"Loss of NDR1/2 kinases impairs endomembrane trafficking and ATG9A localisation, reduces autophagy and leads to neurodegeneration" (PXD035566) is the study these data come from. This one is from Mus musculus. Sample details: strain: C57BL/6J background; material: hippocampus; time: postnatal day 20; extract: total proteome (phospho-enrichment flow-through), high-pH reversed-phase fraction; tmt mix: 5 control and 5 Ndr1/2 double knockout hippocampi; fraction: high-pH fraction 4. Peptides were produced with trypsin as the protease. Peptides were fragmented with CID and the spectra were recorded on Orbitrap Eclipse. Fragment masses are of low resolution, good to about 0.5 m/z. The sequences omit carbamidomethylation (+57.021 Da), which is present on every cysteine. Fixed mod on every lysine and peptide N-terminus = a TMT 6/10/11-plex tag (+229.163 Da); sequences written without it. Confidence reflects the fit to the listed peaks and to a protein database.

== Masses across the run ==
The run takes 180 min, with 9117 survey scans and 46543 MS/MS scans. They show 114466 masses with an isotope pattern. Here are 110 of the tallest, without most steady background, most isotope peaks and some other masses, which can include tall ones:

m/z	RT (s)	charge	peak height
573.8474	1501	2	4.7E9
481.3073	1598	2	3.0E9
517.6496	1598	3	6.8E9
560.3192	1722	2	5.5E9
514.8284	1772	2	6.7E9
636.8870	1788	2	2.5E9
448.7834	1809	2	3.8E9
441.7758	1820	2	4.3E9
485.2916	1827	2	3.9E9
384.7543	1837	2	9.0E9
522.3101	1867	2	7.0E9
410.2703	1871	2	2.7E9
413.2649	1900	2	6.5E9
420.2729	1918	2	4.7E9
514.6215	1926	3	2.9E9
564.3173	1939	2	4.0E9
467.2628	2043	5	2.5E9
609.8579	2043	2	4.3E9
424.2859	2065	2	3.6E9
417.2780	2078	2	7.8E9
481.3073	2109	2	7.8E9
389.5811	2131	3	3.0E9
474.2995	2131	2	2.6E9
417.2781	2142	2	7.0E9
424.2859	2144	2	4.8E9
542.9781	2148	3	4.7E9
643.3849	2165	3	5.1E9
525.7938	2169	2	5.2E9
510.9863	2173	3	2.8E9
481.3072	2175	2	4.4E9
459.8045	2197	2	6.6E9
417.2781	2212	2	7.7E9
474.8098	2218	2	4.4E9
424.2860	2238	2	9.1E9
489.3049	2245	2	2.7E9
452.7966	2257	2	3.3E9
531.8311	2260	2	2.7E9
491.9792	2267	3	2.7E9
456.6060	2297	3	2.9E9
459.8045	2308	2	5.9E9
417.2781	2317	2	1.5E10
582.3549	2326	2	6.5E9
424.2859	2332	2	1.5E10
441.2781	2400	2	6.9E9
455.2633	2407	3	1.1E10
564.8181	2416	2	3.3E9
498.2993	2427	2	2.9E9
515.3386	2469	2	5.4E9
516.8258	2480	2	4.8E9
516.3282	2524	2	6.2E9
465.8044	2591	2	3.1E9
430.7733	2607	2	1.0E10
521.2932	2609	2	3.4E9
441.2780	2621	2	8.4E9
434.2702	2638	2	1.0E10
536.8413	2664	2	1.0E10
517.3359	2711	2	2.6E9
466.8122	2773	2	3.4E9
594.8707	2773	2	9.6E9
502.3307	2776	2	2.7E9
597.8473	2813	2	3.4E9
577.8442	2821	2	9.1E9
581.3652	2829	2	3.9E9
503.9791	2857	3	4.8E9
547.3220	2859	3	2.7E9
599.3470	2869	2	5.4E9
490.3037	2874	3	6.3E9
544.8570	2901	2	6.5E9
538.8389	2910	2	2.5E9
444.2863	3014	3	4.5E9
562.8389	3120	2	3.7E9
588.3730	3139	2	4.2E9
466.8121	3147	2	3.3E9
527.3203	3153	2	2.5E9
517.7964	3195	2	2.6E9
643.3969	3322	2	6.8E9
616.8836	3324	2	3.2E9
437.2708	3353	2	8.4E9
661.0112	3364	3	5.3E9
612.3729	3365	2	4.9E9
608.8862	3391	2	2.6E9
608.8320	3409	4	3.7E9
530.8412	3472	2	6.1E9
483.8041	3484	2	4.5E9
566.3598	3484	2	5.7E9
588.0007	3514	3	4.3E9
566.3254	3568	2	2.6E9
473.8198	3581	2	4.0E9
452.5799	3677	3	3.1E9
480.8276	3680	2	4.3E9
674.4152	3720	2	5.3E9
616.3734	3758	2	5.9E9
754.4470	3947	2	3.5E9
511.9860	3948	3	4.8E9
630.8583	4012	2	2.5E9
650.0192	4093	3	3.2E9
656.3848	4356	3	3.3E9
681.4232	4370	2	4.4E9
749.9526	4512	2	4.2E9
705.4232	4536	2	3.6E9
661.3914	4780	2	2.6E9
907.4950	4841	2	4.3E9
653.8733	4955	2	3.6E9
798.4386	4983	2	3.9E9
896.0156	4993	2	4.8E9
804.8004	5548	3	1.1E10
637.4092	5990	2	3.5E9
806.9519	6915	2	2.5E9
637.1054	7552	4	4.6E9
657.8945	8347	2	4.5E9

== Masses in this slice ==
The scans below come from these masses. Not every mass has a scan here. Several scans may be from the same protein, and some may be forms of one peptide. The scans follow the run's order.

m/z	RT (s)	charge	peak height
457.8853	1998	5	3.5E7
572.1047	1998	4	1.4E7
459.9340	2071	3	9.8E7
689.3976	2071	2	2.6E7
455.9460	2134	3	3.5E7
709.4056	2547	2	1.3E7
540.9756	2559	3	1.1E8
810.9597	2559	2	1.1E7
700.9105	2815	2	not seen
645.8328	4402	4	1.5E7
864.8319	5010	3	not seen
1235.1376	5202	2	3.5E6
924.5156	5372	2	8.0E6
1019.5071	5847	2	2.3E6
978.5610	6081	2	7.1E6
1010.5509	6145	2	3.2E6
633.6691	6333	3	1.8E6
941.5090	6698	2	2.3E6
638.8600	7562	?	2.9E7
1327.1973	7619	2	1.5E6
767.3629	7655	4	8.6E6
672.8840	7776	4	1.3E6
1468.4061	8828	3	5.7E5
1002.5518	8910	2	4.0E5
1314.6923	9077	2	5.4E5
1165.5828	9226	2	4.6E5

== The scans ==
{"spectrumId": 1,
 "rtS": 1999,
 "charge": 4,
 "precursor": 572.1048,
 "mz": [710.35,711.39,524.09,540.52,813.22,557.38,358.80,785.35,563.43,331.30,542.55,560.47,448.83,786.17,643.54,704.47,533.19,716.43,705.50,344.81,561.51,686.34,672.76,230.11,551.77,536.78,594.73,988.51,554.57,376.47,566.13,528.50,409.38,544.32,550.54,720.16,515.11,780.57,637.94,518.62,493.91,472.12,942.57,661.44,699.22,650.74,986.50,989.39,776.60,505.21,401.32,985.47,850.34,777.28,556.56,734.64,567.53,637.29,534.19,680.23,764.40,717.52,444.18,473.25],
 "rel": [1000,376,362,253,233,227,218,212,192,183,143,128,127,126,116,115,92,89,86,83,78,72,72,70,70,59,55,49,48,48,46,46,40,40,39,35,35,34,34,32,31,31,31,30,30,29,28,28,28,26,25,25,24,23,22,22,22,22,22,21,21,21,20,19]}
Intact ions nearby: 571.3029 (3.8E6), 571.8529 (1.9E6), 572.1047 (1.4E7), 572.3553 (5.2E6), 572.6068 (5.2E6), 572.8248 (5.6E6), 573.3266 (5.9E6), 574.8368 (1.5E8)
Fragment ions: 505.21 y2 +EK; 661.44 y3 +R; 331.30 y3^2; 986.50 y6 +PID; 493.91 y6^2; 448.83 y7^3 +K; 524.09 y9^3 +PE; 716.43 b2 +KE; 358.80 b2^2; 942.57 b4 +PE; 813.22 b8^2; 542.55 b8^3; 643.54 y3-H2O; 785.35 y9^2 or a3; 717.52 b2 M+1
Best candidate: KEPEKPIDREK
Reliability: 0.99

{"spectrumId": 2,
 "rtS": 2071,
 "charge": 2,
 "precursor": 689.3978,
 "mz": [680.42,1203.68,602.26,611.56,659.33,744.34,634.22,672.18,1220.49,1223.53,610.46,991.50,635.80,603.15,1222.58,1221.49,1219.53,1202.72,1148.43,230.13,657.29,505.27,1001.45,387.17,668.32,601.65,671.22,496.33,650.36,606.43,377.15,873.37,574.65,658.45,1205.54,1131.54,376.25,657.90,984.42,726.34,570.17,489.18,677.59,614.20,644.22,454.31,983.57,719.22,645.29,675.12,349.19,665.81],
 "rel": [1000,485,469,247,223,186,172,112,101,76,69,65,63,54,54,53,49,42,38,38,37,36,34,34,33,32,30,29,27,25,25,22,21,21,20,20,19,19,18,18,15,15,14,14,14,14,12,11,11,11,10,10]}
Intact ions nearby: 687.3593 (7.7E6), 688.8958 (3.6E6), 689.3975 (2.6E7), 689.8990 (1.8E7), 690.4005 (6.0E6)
Fragment ions: 387.17 y3 +PDR; 744.34 y4 +K; 873.37 y5 +E; 1001.45 y6 +Q; 377.15 b1 +F; 505.27 b2 +Q; 634.22 b3 +E; 991.50 b4 +K; 1203.68 b6 +PD; 602.26 b6^2; 726.34 y4-H2O; 349.19 a1; 680.42 p-H2O^2
Best candidate: FQEKPDR
Reliability: 0.98

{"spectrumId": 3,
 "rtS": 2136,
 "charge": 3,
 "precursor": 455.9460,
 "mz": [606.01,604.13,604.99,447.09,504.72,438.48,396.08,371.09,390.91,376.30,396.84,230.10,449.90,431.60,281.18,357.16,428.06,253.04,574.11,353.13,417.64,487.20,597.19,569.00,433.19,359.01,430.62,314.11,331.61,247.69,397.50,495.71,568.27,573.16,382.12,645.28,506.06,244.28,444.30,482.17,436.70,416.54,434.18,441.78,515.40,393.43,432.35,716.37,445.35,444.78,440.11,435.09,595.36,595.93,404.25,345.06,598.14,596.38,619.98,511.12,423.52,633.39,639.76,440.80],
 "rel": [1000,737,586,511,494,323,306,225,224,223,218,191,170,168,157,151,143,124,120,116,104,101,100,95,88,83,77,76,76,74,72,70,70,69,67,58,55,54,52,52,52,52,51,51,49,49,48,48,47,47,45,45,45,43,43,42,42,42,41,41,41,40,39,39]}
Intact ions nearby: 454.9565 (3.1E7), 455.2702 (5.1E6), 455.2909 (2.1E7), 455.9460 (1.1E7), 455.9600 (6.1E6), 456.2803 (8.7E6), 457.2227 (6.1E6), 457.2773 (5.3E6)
Fragment ions: 376.30 y1 +K; 633.39 y3 +EQ; 353.13 y4^2 +A; 431.60 b5^2
Best candidate: YLRAEQK
Reliability: 0.99

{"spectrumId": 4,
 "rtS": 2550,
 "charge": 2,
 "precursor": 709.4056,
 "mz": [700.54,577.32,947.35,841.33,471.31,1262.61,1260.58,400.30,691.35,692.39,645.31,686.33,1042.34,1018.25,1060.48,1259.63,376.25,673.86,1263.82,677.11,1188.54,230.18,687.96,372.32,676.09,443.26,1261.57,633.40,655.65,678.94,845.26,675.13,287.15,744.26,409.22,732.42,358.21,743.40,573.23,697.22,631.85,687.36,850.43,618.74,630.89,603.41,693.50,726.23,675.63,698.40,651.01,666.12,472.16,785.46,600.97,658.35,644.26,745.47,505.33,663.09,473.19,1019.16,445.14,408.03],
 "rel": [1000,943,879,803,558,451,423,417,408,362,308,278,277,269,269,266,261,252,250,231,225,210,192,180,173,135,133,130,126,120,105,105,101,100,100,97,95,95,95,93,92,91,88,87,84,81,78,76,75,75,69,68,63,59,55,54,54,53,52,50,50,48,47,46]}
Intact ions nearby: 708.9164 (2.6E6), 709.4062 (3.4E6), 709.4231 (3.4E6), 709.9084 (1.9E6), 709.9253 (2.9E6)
Fragment ions: 376.25 y1 +K; 577.32 y4 +GGS; 692.39 y5 +D; 850.43 y7 +SA; 947.35 y8 +P; 287.15 b1 +G; 400.30 b2 +L; 471.31 b3 +A; 841.33 b7; 358.21 y1-H2O; 445.14 y2-H2O; 372.32 a2; 443.26 a3; 700.54 p-H2O^2; 472.16 b3 M+1; 693.50 y5 M+1
Best candidate: GLAPSADGGSK
Reliability: 0.99

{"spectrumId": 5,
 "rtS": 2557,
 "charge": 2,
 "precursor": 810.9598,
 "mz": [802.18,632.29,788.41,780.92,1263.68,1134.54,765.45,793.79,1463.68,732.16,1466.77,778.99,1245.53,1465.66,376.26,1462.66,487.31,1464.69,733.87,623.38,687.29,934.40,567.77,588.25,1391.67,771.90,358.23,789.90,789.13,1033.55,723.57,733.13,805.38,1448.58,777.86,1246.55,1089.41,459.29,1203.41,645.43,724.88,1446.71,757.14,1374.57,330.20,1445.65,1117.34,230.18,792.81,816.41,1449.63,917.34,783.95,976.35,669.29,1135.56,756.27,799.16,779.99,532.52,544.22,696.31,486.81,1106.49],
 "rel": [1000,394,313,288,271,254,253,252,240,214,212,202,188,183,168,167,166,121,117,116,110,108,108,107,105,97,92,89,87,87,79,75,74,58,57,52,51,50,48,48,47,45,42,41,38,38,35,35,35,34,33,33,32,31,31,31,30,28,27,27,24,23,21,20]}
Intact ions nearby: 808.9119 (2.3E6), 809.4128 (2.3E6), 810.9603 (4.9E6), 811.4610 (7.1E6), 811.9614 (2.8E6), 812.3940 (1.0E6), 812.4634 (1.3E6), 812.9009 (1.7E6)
Fragment ions: 376.26 y1 +K; 532.52 y2 +R; 645.43 y3 +L; 805.38 y4 +C; 934.40 y5 +E; 1033.55 y6 +V; 1134.54 y7 +T; 567.77 y7^2; 1263.68 y8 +E; 632.29 y8^2; 358.23 b1 +Q; 487.31 b2 +E; 588.25 b3 +T; 687.29 b4 +V; 816.41 b5 +E; 976.35 b6 +C; 1089.41 b7 +L; 1245.53 b8 +R; 917.34 y5-NH3; 669.29 b4-H2O; 330.20 a1; 459.29 a2; 623.38 b8^2 or y8-H2O^2; 788.41 y4-NH3 or a5; 802.18 p-H2O^2; 1135.56 y7 M+1
Best candidate: QETVECLRK
Reliability: 0.99

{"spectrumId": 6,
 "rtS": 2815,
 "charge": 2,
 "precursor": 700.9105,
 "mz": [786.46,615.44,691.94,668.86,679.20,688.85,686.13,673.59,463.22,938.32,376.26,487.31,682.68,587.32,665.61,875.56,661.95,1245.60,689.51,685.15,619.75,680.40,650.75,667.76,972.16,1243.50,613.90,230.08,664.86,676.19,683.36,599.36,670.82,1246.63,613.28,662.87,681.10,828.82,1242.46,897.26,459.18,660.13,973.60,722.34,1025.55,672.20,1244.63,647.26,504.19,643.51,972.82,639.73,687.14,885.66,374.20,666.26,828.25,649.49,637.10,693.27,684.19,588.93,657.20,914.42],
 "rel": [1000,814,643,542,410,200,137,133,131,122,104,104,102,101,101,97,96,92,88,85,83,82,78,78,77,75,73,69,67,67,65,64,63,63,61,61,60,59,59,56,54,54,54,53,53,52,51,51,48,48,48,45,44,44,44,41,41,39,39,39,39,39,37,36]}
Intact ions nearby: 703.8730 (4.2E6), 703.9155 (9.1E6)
Fragment ions: 376.26 y1 +K; 463.22 y2 +S; 689.51 y4 +PE; 786.46 y5 +P; 914.42 y6 +Q; 374.20 b2 +GS; 487.31 b3 +L; 615.44 b4 +Q; 938.32 b7 +PPE; 1025.55 b8 +S; 459.18 a3; 587.32 a4; 691.94 p-H2O^2
Best candidate: GSLQPPESK
Reliability: 0.99

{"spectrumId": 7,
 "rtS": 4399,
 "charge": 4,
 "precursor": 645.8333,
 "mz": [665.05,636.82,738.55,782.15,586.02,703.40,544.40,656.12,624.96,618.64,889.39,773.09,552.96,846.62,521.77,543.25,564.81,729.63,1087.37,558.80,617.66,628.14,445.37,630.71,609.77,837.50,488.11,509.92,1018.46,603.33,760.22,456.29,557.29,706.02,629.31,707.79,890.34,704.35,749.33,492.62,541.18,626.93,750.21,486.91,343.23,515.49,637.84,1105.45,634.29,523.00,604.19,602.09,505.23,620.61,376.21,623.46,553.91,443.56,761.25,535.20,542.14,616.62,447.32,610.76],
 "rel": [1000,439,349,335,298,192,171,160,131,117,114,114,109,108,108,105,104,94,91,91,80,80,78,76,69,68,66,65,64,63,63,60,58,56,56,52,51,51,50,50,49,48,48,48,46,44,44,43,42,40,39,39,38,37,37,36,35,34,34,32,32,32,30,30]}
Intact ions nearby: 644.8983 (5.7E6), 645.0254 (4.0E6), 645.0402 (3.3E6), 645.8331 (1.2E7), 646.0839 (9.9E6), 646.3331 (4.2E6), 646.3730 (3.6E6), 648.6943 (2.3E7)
Fragment ions: 376.21 y1 +K; 505.23 y2 +E; 586.02 y8^2; 636.82 y9^2 +T; 665.05 y10^2 +G; 738.55 y11^2 +F; 782.15 y12^2 +S; 521.77 y12^3; 846.62 y13^2 +E; 564.81 y13^3; 343.23 b1 +L; 543.25 b3 +SL; 703.40 b4 +C; 760.22 b5 +G; 889.39 b6 +E; 1018.46 b7 +E; 1105.45 b8 +S; 773.09 y12-H2O^2; 1087.37 b8-H2O; 704.35 b4 M+1; 761.25 b5 M+1; 890.34 b6 M+1
Best candidate: LSLCGEESFGTGSDHIREK
Reliability: 0.99

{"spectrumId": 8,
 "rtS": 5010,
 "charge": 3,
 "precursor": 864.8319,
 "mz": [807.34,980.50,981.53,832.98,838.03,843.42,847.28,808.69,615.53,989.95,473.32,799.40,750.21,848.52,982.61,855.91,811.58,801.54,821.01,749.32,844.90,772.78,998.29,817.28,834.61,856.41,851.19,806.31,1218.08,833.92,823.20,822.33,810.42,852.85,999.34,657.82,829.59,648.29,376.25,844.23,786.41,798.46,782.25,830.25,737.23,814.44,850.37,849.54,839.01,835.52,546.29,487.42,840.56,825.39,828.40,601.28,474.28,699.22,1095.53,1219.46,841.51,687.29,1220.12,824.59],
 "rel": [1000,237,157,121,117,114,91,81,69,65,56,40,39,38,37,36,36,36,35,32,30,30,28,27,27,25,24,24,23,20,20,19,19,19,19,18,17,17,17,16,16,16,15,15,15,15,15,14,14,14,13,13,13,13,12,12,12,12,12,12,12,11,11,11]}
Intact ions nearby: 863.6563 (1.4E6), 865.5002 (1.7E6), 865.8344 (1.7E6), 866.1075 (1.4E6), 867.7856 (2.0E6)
Fragment ions: 473.32 y2 +PK; 980.50 y7; 989.95 y14^2; 615.53 b4; 749.32 b10^2; 807.34 b11^2 +D; 847.28 b12-NH3^2; 474.28 y2 M+1; 981.53 y7 M+1
Best candidate: GSLQPPESKDDPPVTLPK
Reliability: 0.99

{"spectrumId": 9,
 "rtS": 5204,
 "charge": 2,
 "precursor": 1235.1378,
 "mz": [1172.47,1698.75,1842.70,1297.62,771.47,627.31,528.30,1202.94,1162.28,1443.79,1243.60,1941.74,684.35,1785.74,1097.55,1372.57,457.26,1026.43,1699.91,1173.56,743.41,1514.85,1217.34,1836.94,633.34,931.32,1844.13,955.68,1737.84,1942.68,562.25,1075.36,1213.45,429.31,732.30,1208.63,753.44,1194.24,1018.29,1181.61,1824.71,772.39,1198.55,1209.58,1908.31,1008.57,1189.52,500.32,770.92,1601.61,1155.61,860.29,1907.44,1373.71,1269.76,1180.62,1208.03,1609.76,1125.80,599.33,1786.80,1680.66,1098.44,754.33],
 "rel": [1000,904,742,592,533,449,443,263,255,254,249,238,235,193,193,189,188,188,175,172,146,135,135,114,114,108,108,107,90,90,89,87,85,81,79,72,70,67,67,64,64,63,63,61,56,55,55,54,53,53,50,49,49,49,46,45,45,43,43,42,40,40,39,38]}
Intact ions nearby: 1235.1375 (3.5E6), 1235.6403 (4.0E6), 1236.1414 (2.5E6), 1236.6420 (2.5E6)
Fragment ions: 562.25 y5; 633.34 y6 +A; 732.30 y7 +V; 860.29 y8 +Q; 931.32 y9 +A; 1075.36 y11 +GS; 1172.47 y12 +P; 1243.60 y13 +A; 1372.57 y14 +E; 1443.79 y15 +A; 1514.85 y16 +A; 1601.61 y17 +S; 1698.75 y18 +P; 1785.74 y19 +S; 1842.70 y20 +G; 1941.74 y21 +V; 457.26 b2 +NL; 528.30 b3 +A; 627.31 b4 +V; 684.35 b5 +G; 771.47 b6 +S; 1026.43 b9 +PSA; 1097.55 b10 +A; 1297.62 b12 +EA; 1609.76 b16; 1737.84 b17 +Q; 1836.94 b18 +V; 1155.61 y12-NH3; 1680.66 y18-H2O; 1824.71 y20-H2O; 753.44 b6-H2O; 1008.57 b9-H2O; 1208.63 b11-H2O; 429.31 a2; 500.32 a3; 599.33 a4; 743.41 a6; 1198.55 a11; 772.39 b6 M+1; 1098.44 b10 M+1; 1173.56 y12 M+1; 1373.71 y14 M+1; 1699.91 y18 M+1; 1786.80 y19 M+1; 1942.68 y21 M+1
Best candidate: NLAVGSPSAAEAPGSAQVAGLCGR
Reliability: 0.99

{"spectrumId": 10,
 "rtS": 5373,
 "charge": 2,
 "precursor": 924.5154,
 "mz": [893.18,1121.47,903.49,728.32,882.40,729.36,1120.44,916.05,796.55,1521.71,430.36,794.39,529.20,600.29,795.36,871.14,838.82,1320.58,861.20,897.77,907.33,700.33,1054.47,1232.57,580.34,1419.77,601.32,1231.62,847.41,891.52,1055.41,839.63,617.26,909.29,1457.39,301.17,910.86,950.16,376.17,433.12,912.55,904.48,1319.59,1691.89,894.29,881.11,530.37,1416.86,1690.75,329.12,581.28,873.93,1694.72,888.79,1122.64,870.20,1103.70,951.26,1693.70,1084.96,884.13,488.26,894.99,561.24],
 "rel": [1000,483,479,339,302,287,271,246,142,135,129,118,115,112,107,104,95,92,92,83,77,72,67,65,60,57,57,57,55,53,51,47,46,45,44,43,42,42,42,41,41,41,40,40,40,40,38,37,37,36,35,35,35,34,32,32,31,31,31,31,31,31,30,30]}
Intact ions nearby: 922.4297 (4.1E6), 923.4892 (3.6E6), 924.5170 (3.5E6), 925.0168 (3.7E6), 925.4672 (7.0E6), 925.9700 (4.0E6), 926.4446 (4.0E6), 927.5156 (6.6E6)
Fragment ions: 376.17 y1 +K; 433.12 y2 +G; 580.34 y3 +F; 794.39 y5 +TI; 1120.44 y9; 1319.59 y11 +AQ; 301.17 b1 +A; 430.36 b2 +Q[Deamidated]; 529.20 b3 +V; 600.29 b4 +A; 728.32 b5 +Q; 882.40 b7 +PG; 1054.47 b9 +GD; 891.52 y6-H2O; 1231.62 y10-NH3; 700.33 a5; 530.37 b3 M+1; 601.32 b4 M+1; 1055.41 b9 M+1
Best candidate: AQ[Deamidated]VAQPGGDTIFGK
Reliability: 0.98

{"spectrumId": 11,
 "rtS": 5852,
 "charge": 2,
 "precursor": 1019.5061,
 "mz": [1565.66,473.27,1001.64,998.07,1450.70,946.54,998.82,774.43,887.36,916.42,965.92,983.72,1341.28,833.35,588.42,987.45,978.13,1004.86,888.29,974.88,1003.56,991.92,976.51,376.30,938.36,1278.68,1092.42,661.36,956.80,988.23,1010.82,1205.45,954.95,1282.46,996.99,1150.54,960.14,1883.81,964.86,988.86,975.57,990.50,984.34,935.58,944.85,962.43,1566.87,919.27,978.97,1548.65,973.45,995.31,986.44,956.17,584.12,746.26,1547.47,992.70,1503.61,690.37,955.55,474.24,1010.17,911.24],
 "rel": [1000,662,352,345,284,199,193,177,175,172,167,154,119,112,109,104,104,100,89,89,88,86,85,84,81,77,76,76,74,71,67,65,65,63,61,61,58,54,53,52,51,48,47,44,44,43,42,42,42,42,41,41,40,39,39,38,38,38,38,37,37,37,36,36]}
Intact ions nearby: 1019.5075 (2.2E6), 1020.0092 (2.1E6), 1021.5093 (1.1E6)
Fragment ions: 376.30 y1 +K; 473.27 y2 +P; 588.42 y3 +D; 1092.42 y8; 833.35 b4; 946.54 b5 +I; 1003.56 b6 +G; 1150.54 b7 +F; 1278.68 b8 +Q; 1450.70 b10 +GD; 1565.66 b11 +D; 986.44 b6-NH3; 1548.65 b11-NH3; 975.57 a6; 474.24 y2 M+1
Best candidate: QWCEIGFQGDDPK
Reliability: 0.99

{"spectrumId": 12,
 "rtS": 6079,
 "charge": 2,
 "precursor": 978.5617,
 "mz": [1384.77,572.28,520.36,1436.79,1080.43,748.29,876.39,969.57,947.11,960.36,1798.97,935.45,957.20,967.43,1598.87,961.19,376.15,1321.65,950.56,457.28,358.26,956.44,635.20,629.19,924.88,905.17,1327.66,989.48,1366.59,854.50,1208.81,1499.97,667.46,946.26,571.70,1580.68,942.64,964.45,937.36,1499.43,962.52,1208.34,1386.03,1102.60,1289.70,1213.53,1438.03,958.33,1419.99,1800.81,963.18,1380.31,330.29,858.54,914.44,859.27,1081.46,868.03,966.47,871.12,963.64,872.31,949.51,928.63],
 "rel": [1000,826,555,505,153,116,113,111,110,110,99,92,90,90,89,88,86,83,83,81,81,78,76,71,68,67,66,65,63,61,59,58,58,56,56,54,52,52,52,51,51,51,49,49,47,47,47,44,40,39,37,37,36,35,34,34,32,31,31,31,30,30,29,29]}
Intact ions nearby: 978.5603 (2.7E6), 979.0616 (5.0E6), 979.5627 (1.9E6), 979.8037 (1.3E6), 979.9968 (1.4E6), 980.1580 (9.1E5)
Fragment ions: 376.15 y1 +K; 520.36 y3 +GS; 635.20 y4 +D; 748.29 y5 +L; 876.39 y6 +Q; 989.48 y7 +L; 1102.60 y8 +L; 1327.66 y10 +PQ; 1384.77 y11 +G; 1598.87 y13 +VD; 457.28 b2 +QV; 572.28 b3 +D; 629.19 b4 +G; 854.50 b6 +PQ; 967.43 b7 +L; 1080.43 b8 +L; 1208.81 b9 +Q; 1321.65 b10 +L; 1436.79 b11 +D; 858.54 y6-H2O; 859.27 y6-NH3; 1213.53 y9-NH3; 1366.59 y11-H2O; 949.51 b7-H2O; 950.56 b7-NH3; 330.29 a1; 358.26 b1 or y1-H2O; 969.57 p-H2O^2; 1081.46 b8 M+1
Best candidate: QVDGPQLLQLDGSK
Reliability: 0.99

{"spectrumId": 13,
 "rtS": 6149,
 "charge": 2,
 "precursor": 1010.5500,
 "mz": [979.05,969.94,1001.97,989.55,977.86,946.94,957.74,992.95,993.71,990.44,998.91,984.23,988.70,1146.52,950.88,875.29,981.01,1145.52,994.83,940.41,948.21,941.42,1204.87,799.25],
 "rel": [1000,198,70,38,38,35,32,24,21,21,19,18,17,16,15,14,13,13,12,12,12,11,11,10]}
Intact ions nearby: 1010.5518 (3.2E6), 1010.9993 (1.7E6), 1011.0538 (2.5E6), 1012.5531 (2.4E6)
Fragment ions: no ion series assigned
Best candidate: QEESITVQTM[Oxidation]INILR
Reliability: 0.60
Alternative assignments: other (prob. 0.40)

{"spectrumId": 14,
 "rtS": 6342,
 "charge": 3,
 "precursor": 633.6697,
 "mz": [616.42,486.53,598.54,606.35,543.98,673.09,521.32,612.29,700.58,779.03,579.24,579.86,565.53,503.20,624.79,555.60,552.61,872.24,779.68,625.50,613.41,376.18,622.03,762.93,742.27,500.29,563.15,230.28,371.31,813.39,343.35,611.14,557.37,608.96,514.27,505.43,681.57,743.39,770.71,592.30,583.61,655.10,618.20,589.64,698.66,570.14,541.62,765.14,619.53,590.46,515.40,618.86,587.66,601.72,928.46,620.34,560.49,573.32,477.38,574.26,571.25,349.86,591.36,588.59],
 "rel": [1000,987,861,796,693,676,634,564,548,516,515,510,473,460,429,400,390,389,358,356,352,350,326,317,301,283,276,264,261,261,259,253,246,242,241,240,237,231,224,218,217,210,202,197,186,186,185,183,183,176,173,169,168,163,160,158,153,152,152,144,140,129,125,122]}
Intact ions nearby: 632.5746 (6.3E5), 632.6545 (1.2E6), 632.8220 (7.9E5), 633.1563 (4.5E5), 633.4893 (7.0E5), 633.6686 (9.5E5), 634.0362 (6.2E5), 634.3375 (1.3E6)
Fragment ions: 371.31 y3 +PVR; 500.29 y4 +E; 742.27 y6 +IE; 928.46 y7 +W; 601.72 y10^2 +SAD; 514.27 b2 +FH; 349.86 b4^2 +LA; 486.53 b7^2 +SAD; 579.24 b8^2 +W; 700.58 b10^2 +IE; 765.14 b11^2 +E; 813.39 b12^2 +P; 477.38 b7-H2O^2
Best candidate: FHLASADWIEEPVR
Reliability: 0.99

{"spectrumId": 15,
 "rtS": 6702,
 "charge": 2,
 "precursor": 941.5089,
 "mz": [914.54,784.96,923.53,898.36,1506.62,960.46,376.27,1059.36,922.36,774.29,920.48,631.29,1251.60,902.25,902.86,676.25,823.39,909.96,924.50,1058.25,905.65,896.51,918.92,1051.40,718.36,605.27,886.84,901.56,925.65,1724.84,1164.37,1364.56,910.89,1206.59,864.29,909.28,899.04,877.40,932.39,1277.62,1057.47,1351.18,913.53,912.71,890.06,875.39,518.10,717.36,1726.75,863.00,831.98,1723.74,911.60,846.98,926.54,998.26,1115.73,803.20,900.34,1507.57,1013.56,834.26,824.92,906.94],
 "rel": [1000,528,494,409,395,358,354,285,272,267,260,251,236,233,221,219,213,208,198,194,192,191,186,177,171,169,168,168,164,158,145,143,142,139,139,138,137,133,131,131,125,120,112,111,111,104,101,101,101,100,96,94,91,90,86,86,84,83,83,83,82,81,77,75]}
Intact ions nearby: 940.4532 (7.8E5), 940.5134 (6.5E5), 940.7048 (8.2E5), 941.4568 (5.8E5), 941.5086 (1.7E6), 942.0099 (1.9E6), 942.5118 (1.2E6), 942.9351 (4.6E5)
Fragment ions: 376.27 y1 +K; 605.27 y3 +ND; 676.25 y4 +A; 823.39 y5 +F; 922.36 y6 +V; 1051.40 y7 +E; 1164.37 y8 +L; 1251.60 y9 +S; 1364.56 y10 +L; 518.10 b2 +CQ; 631.29 b3 +L; 718.36 b4 +S; 960.46 b6 +LE; 1059.36 b7 +V; 1206.59 b8 +F; 1277.62 b9 +A; 1506.62 b11 +ND; 932.39 p-H2O^2; 1507.57 b11 M+1
Best candidate: CQLSLEVFANDK
Reliability: 0.99

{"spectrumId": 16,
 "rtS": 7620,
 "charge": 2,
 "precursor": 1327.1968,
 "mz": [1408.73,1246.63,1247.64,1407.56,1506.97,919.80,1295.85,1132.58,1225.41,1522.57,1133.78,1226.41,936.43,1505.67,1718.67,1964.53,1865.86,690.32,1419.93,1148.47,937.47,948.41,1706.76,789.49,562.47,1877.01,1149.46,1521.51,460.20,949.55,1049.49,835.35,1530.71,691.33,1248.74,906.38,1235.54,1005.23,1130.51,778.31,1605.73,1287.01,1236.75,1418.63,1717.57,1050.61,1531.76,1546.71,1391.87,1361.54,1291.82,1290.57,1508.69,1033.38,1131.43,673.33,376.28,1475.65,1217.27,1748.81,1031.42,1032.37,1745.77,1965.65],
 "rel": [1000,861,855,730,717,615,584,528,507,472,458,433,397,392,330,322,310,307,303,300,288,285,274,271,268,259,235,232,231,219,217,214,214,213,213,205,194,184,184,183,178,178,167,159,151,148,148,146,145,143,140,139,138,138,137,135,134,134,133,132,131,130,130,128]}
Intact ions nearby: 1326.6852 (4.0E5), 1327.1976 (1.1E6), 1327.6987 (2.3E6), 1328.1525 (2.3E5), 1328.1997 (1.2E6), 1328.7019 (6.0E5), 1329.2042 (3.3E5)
Fragment ions: 376.28 y1 +K; 562.47 y3 +SV; 690.32 y4 +Q; 789.49 y5 +V; 936.43 y6 +F; 1132.58 y8 +PV; 1246.63 y9 +N; 1361.54 y10 +D; 1418.63 y11 +G; 1505.67 y12 +S; 460.20 b2 +DD; 778.31 b5 +NGF; 835.35 b6 +G; 948.41 b7 +L; 1049.49 b8 +T; 1148.47 b9 +V; 1235.54 b10 +S; 1407.56 b12 +GD; 1521.51 b13 +N; 673.33 y4-NH3; 1031.42 b8-H2O; 1130.51 b9-H2O; 937.47 y6 M+1; 949.55 b7 M+1; 1050.61 b8 M+1; 1149.46 b9 M+1
Best candidate: DDNGFGLTVSGDNPVFVQSVK
Reliability: 0.99

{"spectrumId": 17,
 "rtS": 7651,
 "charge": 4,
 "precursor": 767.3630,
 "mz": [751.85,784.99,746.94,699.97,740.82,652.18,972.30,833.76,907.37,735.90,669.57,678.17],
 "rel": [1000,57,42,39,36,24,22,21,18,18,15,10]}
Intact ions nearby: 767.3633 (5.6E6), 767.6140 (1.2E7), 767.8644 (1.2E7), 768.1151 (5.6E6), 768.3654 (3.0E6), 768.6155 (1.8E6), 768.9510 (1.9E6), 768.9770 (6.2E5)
Fragment ions: no ion series assigned
Best candidate: unknown

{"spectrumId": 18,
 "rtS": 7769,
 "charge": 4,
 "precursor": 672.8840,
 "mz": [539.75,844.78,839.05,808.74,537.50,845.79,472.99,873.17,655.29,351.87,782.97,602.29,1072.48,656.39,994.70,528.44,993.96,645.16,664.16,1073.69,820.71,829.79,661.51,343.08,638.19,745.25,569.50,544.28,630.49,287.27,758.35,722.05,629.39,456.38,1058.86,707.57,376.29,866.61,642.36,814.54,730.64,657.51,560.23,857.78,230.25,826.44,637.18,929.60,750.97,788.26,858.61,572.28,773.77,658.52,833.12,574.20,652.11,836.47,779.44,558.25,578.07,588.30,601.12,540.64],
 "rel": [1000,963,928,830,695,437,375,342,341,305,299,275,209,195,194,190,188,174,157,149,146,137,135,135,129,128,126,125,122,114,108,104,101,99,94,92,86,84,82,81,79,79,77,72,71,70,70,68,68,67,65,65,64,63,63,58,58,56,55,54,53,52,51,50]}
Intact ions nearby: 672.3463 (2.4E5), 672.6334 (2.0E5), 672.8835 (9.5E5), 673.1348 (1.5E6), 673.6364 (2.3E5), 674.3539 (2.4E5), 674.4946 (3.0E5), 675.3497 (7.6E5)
Fragment ions: 351.87 y5^2; 472.99 y7^2 +LE; 537.50 y8^2 +E; 539.75 y11^3 +AKD; 866.61 y12^2 +D; 578.07 y12^3; 707.57 y16^3; 745.25 y17^3 +L; 782.97 y18^3 +L; 343.08 b1 +L; 456.38 b2 +L; 569.50 b3 +L; 1072.48 b8; 750.97 b10^2 +AK; 873.17 b12^2 +DE; 993.96 b14^2 +LE; 1058.86 b15^2 +E; 758.35 b16^3 +R; 839.05 b18^3 +LE; 826.44 b6-H2O; 808.74 b11^2 or y11^2
Best candidate: LLLSTSLDAKDELEERLER
Reliability: 0.99

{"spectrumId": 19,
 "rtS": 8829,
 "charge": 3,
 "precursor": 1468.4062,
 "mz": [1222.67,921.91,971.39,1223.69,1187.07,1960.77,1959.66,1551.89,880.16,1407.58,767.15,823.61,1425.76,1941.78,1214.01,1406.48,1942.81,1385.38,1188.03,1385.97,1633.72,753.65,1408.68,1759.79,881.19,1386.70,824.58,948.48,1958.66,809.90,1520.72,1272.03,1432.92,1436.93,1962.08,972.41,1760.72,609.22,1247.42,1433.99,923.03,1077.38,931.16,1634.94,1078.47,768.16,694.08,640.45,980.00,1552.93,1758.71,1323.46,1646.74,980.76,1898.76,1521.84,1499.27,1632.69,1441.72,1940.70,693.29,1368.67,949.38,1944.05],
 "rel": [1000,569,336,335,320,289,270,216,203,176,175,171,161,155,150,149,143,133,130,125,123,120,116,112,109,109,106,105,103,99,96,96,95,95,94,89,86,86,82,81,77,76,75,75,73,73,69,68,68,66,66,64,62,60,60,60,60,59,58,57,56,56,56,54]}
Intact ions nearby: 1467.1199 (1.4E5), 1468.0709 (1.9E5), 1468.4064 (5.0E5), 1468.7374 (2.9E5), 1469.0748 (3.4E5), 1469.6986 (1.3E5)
Fragment ions: 640.45 y3 +TYK; 753.65 y4 +I; 1247.42 y8; 1407.58 y9 +C; 1520.72 y10 +I; 1633.72 y11 +L; 1222.67 y21^2; 1272.03 y22^2 +V; 1962.08 y34^2; 609.22 b3 +YSE; 948.48 b6 +PLE; 1077.38 b7 +E; 693.29 b10^2 +HGN; 767.15 b11^2 +F; 823.61 b12^2 +L; 1758.71 b13 +I; 880.16 b13^2; 980.00 b15^2 +TV; 1187.07 b20^2; 1441.72 b26^2; 1368.67 b10-NH3; 1941.78 b15-NH3; 1432.92 b26-H2O^2; 1214.01 y21-NH3^2 or y21-H2O^2; 1385.38 b25^2 or b10; 949.38 b6 M+1; 1408.68 y9 M+1; 1521.84 y10 M+1; 1942.81 b15-NH3 M+1
Best candidate: YSEPLEEHGNFLITVPGGSDGPSGVLICSEN[Deamidated]YITYK picked at isotope +1
Reliability: 0.75
Alternative assignments: YSEPLEEHGNFLITVPGGSDGPSGVLICSENYITYK picked at isotope +2 (prob. 0.10)
A deamidated peptide is hard to tell from a heavier isotope of the unmodified one.

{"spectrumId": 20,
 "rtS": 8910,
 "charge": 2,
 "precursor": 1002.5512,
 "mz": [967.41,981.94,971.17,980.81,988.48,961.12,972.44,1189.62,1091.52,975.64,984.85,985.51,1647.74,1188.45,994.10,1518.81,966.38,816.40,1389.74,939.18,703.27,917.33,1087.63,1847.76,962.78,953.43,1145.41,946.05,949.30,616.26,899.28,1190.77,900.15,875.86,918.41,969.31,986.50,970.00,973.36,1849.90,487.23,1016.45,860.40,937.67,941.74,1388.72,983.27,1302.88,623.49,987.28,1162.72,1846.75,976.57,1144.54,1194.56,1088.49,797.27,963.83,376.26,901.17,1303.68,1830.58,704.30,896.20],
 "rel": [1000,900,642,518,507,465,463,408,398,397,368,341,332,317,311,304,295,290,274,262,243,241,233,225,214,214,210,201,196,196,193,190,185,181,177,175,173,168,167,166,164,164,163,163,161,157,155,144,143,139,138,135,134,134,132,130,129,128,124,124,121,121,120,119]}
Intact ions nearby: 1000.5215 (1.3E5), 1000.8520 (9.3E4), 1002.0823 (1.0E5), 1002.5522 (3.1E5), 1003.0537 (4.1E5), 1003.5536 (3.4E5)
Fragment ions: 860.40 y7; 988.48 y8 +Q; 1087.63 y9 +V; 1188.45 y10 +T; 1388.72 y12 +SI; 487.23 b2 +QE; 616.26 b3 +E; 703.27 b4 +S; 816.40 b5 +I; 917.33 b6 +T; 1016.45 b7 +V; 1144.54 b8 +Q; 899.28 b6-H2O; 704.30 b4 M+1; 918.41 b6 M+1; 1088.49 y9 M+1
Best candidate: QEESITVQTMINILR
Reliability: 0.99

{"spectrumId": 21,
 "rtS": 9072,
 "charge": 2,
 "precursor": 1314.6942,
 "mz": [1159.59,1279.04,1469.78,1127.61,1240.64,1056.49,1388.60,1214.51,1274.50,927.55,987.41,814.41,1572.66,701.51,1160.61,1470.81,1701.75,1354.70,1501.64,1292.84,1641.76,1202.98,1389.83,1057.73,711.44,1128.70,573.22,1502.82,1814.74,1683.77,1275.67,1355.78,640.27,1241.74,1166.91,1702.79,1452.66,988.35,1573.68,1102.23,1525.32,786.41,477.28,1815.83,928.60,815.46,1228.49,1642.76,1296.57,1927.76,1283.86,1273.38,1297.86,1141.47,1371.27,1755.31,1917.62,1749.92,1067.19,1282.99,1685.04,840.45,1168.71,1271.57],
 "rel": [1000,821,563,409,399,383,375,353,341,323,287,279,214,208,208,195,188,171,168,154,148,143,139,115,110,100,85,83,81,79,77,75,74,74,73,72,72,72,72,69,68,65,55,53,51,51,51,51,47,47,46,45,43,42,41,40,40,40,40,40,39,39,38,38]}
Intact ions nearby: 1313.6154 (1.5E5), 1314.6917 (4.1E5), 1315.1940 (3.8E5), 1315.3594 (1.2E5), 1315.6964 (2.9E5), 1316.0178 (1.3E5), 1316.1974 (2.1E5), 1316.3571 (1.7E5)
Fragment ions: 477.28 y2 +TK; 640.27 y3 +Y; 711.44 y4 +A; 840.45 y5 +E; 987.41 y6 +F; 1159.59 y8 +GD; 1274.50 y9 +N[Deamidated]; 1388.60 y10 +N; 1501.64 y11 +I; 1572.66 y12 +A; 1701.75 y13 +E; 1814.74 y14 +I; 573.22 b3 +ITE; 701.51 b4 +Q; 814.41 b5 +L; 927.55 b6 +I; 1056.49 b7 +E; 1127.61 b8 +A; 1240.64 b9 +I; 1354.70 b10 +N; 1469.78 b11 +N[Deamidated]; 1641.76 b13 +GD; 1141.47 y8-H2O; 1683.77 y13-H2O; 1452.66 b11-NH3; 786.41 a5; 815.46 b5 M+1; 928.60 b6 M+1; 988.35 y6 M+1; 1128.70 b8 M+1; 1160.61 y8 M+1; 1241.74 b9 M+1; 1275.67 y9 M+1; 1355.78 b10 M+1; 1470.81 b11 M+1; 1502.82 y11 M+1; 1573.68 y12 M+1; 1642.76 b13 M+1; 1702.79 y13 M+1; 1815.83 y14 M+1
Best candidate: ITEQLIEAINN[Deamidated]GDFEAYTK
Reliability: 0.99

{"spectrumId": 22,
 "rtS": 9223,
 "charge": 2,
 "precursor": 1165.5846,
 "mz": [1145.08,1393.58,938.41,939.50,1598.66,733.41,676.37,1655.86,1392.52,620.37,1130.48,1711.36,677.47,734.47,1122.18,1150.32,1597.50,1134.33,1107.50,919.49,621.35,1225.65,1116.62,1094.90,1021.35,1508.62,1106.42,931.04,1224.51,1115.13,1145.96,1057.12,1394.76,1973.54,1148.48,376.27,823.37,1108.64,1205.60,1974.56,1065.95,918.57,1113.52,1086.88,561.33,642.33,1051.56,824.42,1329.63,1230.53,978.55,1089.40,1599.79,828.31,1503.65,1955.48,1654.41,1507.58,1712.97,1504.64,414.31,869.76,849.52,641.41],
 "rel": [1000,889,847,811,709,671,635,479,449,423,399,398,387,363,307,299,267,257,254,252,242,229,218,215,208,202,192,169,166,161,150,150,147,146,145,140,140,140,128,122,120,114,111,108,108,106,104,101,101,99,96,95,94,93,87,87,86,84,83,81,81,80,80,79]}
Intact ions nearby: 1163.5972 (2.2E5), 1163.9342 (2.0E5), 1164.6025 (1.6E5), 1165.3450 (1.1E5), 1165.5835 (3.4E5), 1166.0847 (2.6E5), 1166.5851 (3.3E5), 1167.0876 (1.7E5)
Fragment ions: 376.27 y1 +K; 620.37 y3 +PF; 733.41 y4 +L; 1106.42 y7 +EED; 1392.52 y10 +GND; 1507.58 y11 +N[Deamidated]; 828.31 y12^2 +F; 414.31 b2 +AL; 561.33 b3 +F; 676.37 b4 +D; 823.37 b5 +F; 938.41 b6 +N[Deamidated]; 1224.51 b9 +GND; 1597.50 b12 +EED; 978.55 b7-NH3; 734.47 y4 M+1
Best candidate: ALFDFN[Deamidated]GNDEEDLPFK
Reliability: 0.85
Alternative assignments: other (prob. 0.15)

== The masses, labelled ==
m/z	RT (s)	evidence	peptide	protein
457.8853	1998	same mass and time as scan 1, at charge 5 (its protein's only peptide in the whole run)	KEPEKPIDREK	Sap18 (rests on one peptide)
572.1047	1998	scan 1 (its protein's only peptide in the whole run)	KEPEKPIDREK	Sap18 (rests on one peptide)
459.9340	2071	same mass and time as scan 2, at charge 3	FQEKPDR	Scrn1
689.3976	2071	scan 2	FQEKPDR	Scrn1
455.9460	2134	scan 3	YLRAEQK	Aplp1
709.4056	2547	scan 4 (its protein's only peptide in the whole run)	GLAPSADGGSK	Mblac1 (rests on one peptide)
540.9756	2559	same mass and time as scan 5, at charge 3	QETVECLRK	Camk2g
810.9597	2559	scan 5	QETVECLRK	Camk2g
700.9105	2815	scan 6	GSLQPPESK	Aplp1
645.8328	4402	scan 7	LSLCGEESFGTGSDHIREK	Pgm1
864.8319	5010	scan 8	GSLQPPESKDDPPVTLPK	Aplp1
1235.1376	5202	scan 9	NLAVGSPSAAEAPGSAQVAGLCGR	Aplp1
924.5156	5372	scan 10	AQ[Deamidated]VAQPGGDTIFGK	Hint1
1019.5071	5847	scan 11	QWCEIGFQGDDPK	Elmod1
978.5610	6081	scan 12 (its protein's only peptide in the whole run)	QVDGPQLLQLDGSK	Samd14 (rests on one peptide)
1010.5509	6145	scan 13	QEESITVQTM[Oxidation]INILR (uncertain)	Scrn1, if the peptide is right
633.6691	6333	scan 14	FHLASADWIEEPVR	Mrpl58
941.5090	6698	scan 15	CQLSLEVFANDK	Pcdh17
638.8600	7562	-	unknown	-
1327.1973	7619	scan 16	DDNGFGLTVSGDNPVFVQSVK	Arhgef12
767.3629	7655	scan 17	unknown	-
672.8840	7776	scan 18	LLLSTSLDAKDELEERLER	Ints3
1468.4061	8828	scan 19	YSEPLEEHGNFLITVPGGSDGPSGVLICSEN[Deamidated]YITYK picked at isotope +1 (uncertain)	Sf3b3
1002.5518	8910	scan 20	QEESITVQTMINILR	Scrn1
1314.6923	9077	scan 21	ITEQLIEAINN[Deamidated]GDFEAYTK	Camk2g
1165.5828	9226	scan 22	ALFDFN[Deamidated]GNDEEDLPFK	Crk

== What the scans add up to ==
- Scans 2 and 20: 2 peptides of Secernin-1 (Scrn1, Q9CZC8). These scans cover residues 245-259 and 337-343 of its 414 residues. Scan 13 may belong here too.
- Scans 3, 6, 8 and 9: 4 peptides of Amyloid beta precursor like protein 1 (Aplp1, Q03157). These scans cover residues 39-62, 420-426 and 512-529 of its 654 residues.
- Scans 5 and 21: 2 peptides of Calcium/calmodulin-dependent protein kinase type II subunit gamma (Camk2g, Q923T9). These scans cover residues 285-293 and 404-422 of its 529 residues.